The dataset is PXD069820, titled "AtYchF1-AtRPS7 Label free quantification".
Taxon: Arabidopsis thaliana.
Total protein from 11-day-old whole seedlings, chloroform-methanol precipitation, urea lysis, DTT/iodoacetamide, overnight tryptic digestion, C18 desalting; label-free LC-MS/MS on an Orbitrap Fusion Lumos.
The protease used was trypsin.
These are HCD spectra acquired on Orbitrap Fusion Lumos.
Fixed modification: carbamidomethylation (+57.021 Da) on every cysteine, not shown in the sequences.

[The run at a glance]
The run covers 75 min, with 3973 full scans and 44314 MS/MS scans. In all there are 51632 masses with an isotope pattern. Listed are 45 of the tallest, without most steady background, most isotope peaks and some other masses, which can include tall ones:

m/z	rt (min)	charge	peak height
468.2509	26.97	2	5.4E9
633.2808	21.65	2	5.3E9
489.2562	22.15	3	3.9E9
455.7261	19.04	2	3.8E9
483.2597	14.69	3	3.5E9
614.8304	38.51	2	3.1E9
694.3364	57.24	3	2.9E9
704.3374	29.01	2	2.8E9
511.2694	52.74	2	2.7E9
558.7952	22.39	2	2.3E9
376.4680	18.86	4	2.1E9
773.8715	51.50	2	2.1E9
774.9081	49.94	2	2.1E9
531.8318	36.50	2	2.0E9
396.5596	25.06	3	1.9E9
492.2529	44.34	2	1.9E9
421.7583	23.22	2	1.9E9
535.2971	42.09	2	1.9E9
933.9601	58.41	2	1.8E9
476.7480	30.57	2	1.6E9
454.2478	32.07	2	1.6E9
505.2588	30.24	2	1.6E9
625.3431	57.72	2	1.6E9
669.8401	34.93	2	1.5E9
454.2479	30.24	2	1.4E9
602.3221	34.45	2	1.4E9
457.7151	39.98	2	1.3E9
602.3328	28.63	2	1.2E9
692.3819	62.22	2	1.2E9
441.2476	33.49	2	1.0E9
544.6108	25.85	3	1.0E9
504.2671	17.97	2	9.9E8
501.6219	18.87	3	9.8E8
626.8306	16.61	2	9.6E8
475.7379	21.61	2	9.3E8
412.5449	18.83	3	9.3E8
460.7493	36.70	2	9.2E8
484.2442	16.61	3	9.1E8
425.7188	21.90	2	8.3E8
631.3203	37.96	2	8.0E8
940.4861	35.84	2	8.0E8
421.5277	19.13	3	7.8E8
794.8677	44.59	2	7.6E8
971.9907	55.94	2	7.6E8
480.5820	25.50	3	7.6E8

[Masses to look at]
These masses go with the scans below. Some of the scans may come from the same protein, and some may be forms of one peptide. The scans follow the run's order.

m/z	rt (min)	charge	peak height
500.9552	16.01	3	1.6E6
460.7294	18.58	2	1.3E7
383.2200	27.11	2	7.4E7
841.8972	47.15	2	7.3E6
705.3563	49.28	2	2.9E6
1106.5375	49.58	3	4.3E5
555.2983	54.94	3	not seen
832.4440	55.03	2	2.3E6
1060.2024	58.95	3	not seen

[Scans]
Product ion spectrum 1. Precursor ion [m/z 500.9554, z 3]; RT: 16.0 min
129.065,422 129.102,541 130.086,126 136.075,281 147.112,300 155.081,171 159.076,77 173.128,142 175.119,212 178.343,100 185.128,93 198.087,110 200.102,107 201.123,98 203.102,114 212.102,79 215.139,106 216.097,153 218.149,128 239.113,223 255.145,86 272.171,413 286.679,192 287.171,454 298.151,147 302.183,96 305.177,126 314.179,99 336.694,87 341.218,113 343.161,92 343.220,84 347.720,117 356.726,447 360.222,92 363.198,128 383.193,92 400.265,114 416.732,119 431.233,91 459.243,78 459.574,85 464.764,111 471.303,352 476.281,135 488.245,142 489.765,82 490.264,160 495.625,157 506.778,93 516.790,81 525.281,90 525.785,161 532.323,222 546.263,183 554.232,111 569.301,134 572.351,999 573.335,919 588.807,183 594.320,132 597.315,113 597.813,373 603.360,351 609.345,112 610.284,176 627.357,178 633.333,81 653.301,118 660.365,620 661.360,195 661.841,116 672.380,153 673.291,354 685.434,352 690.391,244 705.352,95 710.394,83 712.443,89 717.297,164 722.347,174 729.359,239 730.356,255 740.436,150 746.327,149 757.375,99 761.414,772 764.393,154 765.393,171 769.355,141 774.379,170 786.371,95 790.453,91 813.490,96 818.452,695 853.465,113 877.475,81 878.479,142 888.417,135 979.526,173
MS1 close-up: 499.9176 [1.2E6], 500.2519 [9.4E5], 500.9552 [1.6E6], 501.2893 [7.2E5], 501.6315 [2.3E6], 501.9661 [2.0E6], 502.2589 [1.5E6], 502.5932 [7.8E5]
Interpretation: RKPSASITSPLSTR
Assignment confidence: 99%
Peak labels: {"y1": 175.12, "y3": 363.20, "y4": 476.28, "y5": 573.34, "y5^2+": 287.17, "y6": 660.37, "y7": 761.41, "y10^2+": 516.79, "b6": 627.36, "b6^2+": 314.18, "b7": 740.44, "b9^2+": 464.76, "b6-H2O": 609.35, "b6-H2O^2+": 305.18, "a7": 712.44, "internal PSAS": 343.16}
Looks chimeric with: RVIYASQITAKPR, charge 3, m/z 501.63; its peaks: y2 272.17, y3 400.27, y4 471.30, b4 532.32, y5 572.35, b5 603.36, y6 685.43, b6 690.39, y7 813.49, b7 818.45

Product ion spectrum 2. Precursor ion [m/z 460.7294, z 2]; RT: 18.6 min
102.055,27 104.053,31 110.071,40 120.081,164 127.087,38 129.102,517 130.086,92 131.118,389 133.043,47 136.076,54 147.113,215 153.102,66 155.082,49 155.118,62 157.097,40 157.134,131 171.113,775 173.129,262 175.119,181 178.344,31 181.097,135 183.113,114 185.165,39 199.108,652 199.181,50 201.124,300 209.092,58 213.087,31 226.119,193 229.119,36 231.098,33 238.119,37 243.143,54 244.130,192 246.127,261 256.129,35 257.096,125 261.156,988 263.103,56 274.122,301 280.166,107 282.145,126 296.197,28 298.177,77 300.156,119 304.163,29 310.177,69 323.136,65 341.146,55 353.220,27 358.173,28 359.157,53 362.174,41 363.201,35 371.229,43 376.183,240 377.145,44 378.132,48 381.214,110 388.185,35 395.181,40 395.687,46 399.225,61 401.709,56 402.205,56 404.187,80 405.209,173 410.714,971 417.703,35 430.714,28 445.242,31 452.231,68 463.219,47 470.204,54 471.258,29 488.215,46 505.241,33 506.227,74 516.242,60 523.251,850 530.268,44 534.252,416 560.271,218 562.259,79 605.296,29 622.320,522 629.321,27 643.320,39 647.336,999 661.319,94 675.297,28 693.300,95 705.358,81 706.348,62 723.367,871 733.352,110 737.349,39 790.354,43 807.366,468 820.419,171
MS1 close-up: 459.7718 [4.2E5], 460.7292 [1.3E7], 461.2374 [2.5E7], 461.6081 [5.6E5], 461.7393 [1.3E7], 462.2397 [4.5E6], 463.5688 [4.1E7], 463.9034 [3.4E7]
Interpretation: LCLETER
Assignment confidence: 99%
Peak labels: {"y1": 175.12, "y2": 304.16, "y3": 405.21, "y4": 534.25, "y5": 647.34, "y6": 807.37, "y6^2+": 404.19, "b2": 274.12, "y3-NH3": 388.19, "y4-H2O": 516.24, "y5-H2O": 629.32, "y6-H2O^2+": 395.18, "a2": 246.13, "Imm-E": 102.06, "Imm-C(cam)": 133.04}
Looks chimeric with: TPTVFDNK, charge 2, m/z 461.24; its peaks: y1 147.11, b2 199.11, y2 261.16, b3 300.16, y3 376.18, b4 399.23, y4 523.25, y5 622.32, b6 661.32, y6 723.37, y7 820.42

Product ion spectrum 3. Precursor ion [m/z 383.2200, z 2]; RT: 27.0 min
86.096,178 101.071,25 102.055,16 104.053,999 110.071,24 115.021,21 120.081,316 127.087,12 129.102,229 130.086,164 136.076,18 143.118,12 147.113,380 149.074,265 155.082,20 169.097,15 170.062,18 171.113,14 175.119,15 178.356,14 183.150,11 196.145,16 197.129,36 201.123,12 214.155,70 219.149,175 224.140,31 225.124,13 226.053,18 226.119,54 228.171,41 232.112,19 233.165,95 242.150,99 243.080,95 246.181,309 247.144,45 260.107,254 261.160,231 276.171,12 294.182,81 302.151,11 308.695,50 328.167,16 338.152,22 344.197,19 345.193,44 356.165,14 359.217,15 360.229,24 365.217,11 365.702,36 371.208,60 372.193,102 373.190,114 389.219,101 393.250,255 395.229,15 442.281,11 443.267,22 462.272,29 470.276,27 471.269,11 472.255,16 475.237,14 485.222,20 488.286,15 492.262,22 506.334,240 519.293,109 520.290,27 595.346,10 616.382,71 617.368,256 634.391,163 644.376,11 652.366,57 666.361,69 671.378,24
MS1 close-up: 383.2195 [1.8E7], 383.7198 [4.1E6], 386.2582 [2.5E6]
Interpretation: VFGPAFK
Assignment confidence: 99%
Peak labels: {"y1": 147.11, "y2": 294.18, "y3": 365.22, "y4": 462.27, "y5": 519.29, "y6": 666.36, "b2": 247.14, "b5": 472.26, "y1-H2O": 129.10, "y1-NH3": 130.09, "a2": 219.15, "a3": 276.17, "internal GPA": 226.12, "internal FGP": 302.15, "internal FGPA": 373.19, "Imm-F": 120.08}

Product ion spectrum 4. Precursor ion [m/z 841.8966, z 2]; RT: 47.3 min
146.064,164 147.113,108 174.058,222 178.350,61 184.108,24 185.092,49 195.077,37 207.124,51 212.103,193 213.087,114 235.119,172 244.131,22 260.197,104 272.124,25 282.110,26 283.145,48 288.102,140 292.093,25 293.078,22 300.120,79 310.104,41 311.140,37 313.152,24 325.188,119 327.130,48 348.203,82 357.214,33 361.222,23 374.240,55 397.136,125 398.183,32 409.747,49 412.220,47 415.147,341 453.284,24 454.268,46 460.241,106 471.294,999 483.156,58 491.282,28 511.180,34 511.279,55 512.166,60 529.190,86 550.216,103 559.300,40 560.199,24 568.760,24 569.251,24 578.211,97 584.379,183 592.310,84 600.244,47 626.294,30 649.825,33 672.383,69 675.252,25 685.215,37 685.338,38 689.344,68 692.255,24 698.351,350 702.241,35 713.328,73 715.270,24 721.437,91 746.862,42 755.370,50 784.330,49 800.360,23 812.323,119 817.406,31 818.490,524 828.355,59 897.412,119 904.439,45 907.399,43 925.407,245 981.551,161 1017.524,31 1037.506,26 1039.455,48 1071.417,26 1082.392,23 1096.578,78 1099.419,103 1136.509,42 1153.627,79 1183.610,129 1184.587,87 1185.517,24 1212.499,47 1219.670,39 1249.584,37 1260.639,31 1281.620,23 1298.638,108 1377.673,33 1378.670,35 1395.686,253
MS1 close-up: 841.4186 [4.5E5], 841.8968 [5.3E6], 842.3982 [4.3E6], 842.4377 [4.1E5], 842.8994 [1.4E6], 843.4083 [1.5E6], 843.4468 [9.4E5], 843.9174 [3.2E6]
Interpretation: [+42.0106]-MNPDSDYPHLPNIK
Assignment confidence: 99%
Peak labels: {"y1": 147.11, "y2": 260.20, "y3": 374.24, "y4": 471.29, "y5": 584.38, "y6": 721.44, "y7": 818.49, "y7^2+": 409.75, "y8": 981.55, "y8^2+": 491.28, "y9": 1096.58, "y10": 1183.61, "y10^2+": 592.31, "y11": 1298.64, "y11^2+": 649.83, "y12": 1395.69, "y12^2+": 698.35, "y13^2+": 755.37, "b1": 174.06, "b2": 288.10, "b6": 702.24, "b9": 1099.42, "b9^2+": 550.22, "b10": 1212.50, "y3-NH3": 357.21, "y4-H2O": 453.28, "y4-NH3": 454.27, "y11-NH3": 1281.62, "y12-H2O": 1377.67, "y12-NH3": 1378.67, "y12-H2O^2+": 689.34, "y13-NH3^2+": 746.86, "b4-NH3": 483.16, "b6-NH3": 685.22, "b9-NH3": 1082.39, "a1": 146.06, "a9": 1071.42, "internal NP-CO": 184.11, "internal PD-CO": 185.09, "internal PH-CO": 207.12, "internal NP": 212.10, "internal PD": 213.09, "internal PH": 235.12, "internal PDS-H2O": 282.11, "internal PDS": 300.12, "internal LPN": 325.19, "internal NPD": 327.13, "internal PHL": 348.20, "internal YPH": 398.18, "internal PDSD": 415.15, "internal PHLPN": 559.30, "internal PDSDY": 578.21, "internal PHLPNI": 672.38}
Looks chimeric with: YFIGSVLSGGGSVPSEK, charge 2, m/z 842.44; its peaks: b2 311.14, y4 460.24, y9 817.41, y10 904.44, y11 1017.52, y14 1260.64

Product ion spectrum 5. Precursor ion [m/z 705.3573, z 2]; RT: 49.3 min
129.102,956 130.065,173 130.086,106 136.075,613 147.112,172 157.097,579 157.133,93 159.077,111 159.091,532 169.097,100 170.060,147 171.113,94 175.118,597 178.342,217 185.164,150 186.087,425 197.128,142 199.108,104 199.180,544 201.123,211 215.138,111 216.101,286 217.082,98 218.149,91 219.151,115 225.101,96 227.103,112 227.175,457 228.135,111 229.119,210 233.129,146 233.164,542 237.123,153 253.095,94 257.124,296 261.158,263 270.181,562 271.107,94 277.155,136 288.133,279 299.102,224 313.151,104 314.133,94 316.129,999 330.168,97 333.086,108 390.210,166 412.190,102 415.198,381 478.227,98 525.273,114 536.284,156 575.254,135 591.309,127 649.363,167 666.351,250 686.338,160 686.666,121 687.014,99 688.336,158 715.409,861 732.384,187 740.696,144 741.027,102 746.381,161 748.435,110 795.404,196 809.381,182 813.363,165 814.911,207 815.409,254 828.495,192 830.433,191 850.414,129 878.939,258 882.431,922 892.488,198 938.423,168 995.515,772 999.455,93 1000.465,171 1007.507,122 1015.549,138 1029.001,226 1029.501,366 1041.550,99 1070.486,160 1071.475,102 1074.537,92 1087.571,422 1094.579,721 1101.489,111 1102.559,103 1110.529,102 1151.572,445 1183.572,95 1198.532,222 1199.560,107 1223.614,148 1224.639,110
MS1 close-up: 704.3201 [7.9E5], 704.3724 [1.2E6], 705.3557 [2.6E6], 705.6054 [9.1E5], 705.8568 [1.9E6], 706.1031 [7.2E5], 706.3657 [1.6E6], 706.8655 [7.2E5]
Interpretation: WEVISEYIGTGR
Assignment confidence: 99%
Peak labels: {"y1": 175.12, "y4": 390.21, "y6": 666.35, "y7": 795.40, "y8": 882.43, "y9": 995.52, "y10": 1094.58, "y11": 1223.61, "b2": 316.13, "b3": 415.20, "a2": 288.13, "internal ISE": 330.17, "Imm-Y": 136.08, "Imm-W": 159.09}

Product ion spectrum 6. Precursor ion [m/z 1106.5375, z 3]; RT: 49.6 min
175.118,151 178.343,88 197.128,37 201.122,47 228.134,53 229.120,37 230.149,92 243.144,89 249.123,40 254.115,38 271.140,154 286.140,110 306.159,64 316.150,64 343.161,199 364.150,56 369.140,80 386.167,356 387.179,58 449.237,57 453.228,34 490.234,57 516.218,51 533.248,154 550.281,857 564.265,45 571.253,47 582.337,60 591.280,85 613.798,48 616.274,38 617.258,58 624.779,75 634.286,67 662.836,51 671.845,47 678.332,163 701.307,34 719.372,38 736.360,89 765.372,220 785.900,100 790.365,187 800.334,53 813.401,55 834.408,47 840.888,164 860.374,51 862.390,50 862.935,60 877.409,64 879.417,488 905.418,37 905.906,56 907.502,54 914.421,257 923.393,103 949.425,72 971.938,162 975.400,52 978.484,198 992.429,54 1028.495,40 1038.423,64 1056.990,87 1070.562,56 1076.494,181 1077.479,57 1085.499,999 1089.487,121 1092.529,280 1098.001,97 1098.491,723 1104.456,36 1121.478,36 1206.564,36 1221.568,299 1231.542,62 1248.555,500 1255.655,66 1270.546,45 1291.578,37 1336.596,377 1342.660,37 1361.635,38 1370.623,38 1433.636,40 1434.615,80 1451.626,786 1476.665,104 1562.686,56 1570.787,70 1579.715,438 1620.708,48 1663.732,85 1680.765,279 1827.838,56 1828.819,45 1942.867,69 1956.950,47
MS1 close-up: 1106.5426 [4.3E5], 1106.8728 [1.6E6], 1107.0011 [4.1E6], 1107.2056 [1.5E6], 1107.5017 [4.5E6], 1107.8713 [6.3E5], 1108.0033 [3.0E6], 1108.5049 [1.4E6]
Interpretation: VPAASRPVEYGQSLDATVDIPLDNMNDSSQK
Assignment confidence: 90%
Peak labels: {"y4": 449.24, "y5": 564.27, "y8": 923.39, "y9": 1038.42, "y11": 1248.56, "y11^2+": 624.78, "y12": 1361.64, "y13": 1476.67, "b2": 197.13, "b6": 582.34, "b9": 907.50, "b10": 1070.56, "b12": 1255.66, "b13": 1342.66, "b13^2+": 671.85, "b15": 1570.79, "b15^2+": 785.90, "b19": 1956.95, "y11-NH3": 1231.54, "y11-NH3^2+": 616.27, "b13-H2O^2+": 662.84, "b14-H2O^2+": 719.37, "b17-H2O^2+": 862.94}

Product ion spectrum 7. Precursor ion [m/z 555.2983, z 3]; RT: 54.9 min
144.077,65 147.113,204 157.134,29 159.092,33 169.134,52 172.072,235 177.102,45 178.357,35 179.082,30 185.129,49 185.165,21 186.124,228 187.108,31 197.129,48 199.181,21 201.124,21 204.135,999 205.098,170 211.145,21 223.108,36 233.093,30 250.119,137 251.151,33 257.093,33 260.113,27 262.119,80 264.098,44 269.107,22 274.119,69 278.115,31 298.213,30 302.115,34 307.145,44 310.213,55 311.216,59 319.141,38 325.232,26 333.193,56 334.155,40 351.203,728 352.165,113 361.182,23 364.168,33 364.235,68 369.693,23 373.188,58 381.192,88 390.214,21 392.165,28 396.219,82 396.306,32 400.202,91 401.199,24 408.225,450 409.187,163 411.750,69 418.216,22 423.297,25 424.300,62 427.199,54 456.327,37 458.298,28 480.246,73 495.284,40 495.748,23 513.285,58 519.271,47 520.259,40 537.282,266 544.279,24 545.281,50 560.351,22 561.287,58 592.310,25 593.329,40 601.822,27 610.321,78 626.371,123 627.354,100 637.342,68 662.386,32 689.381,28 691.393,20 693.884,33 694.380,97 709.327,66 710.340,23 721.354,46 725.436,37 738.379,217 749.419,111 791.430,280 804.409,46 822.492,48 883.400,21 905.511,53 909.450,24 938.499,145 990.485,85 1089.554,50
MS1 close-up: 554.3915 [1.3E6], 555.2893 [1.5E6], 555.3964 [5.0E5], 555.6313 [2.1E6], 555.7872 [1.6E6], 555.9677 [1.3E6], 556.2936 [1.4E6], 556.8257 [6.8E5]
Interpretation: NYLAIVWDKPWMK
Assignment confidence: 90%
Peak labels: {"y1": 147.11, "y4": 561.29, "y5": 689.38, "y6": 804.41, "y7": 990.49, "y7^2+": 495.75, "y8": 1089.55, "y8^2+": 545.28, "y9^2+": 601.82, "y10^2+": 637.34, "y11^2+": 693.88, "b2": 278.12, "b3-H2O": 373.19, "b10-NH3^2+": 592.31, "a2": 250.12, "Imm-W": 159.09}

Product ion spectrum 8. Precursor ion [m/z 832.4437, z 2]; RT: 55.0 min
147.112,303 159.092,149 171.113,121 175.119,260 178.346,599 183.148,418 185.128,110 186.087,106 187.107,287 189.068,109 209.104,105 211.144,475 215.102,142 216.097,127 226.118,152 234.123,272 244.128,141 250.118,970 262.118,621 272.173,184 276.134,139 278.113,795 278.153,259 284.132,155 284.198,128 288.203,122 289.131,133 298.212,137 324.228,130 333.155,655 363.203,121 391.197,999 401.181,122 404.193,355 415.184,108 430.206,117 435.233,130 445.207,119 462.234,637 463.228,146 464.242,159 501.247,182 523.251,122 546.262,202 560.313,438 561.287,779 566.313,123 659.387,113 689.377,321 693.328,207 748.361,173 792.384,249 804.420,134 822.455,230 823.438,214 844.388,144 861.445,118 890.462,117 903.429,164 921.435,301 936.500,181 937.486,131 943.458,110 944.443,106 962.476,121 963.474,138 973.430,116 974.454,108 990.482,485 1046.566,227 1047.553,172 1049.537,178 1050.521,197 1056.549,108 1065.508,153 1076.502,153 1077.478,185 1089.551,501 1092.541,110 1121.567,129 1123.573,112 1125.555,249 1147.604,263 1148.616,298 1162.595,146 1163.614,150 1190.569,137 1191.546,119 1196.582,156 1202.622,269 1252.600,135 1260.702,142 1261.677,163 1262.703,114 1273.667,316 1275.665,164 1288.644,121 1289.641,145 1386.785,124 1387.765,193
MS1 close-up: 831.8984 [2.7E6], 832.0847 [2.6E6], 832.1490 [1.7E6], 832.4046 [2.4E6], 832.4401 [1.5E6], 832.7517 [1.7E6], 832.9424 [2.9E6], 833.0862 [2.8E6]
Same neutral mass as scan 7, at another charge and at about the same time. Recurring here: that scan's b2, y1, y4, y5, y7 and y8.
Interpretation: NYLAIVWDKPWMK
Assignment confidence: 90%
Peak labels: {"y1": 147.11, "y2": 278.15, "y4": 561.29, "y5": 689.38, "y7": 990.48, "y8": 1089.55, "y9": 1202.62, "y10": 1273.67, "b2": 278.11, "b3": 391.20, "b4": 462.23, "b4-NH3": 445.21, "a2": 250.12, "a3": 363.20, "precursor-H2O^2+": 823.44, "internal AIV": 284.20, "internal LAI": 298.21, "internal VWD": 401.18, "internal WDK": 430.21, "Imm-W": 159.09}

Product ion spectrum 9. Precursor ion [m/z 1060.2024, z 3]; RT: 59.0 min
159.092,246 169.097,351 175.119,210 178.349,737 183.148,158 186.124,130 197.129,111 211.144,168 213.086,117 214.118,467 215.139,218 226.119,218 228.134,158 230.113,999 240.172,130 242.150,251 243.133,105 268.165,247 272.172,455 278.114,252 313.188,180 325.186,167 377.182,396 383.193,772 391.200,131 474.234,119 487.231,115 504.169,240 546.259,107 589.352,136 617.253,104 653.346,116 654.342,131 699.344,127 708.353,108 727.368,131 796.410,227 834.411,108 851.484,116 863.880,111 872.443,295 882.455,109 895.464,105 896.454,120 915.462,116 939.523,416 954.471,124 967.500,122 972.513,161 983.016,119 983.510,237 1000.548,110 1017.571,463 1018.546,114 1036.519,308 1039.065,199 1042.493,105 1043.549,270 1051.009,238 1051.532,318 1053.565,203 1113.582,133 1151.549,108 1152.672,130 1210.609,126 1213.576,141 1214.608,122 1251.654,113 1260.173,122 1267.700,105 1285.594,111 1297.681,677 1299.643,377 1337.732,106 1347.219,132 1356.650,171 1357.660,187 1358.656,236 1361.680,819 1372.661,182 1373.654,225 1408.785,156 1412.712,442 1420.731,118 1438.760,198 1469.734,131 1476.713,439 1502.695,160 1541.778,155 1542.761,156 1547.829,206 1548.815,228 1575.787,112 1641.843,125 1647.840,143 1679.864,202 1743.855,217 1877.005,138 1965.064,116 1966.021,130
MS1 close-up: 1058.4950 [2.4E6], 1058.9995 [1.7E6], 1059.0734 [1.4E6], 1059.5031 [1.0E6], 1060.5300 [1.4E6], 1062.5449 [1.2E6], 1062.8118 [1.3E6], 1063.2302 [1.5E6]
Interpretation: VGGWSPISNVTDPQVVEIGEFAVSEYNKR via the M+1 peak
Assignment confidence: 90%
Peak labels: {"y1": 175.12, "y6": 796.41, "y7": 895.46, "y9": 1113.58, "y11": 1299.64, "y12": 1412.71, "y13": 1541.78, "y17^2+": 983.02, "y23^2+": 1297.68, "b3": 214.12, "b5": 487.23, "b12": 1213.58, "a3": 186.12, "Imm-W": 159.09, "y17^2+ iso1": 983.51}

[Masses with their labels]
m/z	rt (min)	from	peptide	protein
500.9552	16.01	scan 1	RKPSASITSPLSTR	F24K9.12
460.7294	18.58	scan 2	LCLETER	PHOS34
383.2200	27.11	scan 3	VFGPAFK	F24K9.12
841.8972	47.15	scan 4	[+42.0106]-MNPDSDYPHLPNIK	PHOS34
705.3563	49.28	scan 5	WEVISEYIGTGR	F24K9.12
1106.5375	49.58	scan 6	VPAASRPVEYGQSLDATVDIPLDNMNDSSQK	SCAMP4
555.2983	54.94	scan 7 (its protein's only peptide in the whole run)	NYLAIVWDKPWMK	CYS5 (rests on one peptide)
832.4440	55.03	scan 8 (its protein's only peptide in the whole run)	NYLAIVWDKPWMK	CYS5 (rests on one peptide)
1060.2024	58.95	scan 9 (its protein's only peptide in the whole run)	VGGWSPISNVTDPQVVEIGEFAVSEYNKR via the M+1 peak	CYS5 (rests on one peptide)

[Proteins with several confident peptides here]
- Scans 1, 3 and 5: 3 peptides of Putative cell division related protein; 50012-47994 (F24K9.12, Q9CAY2). These scans cover residues 215-221, 505-516 and 546-559 of its 663 residues.
- Scans 2 and 4: 2 peptides of Universal stress protein PHOS34 (PHOS34, Q8L4N1). These scans cover residues 1-14 and 155-161 of its 260 residues.
- Scans 7, 8 and 9: 2 peptides of Cysteine proteinase inhibitor 5 (CYS5, Q41916). These scans cover residues 28-56 and 94-106 of its 122 residues.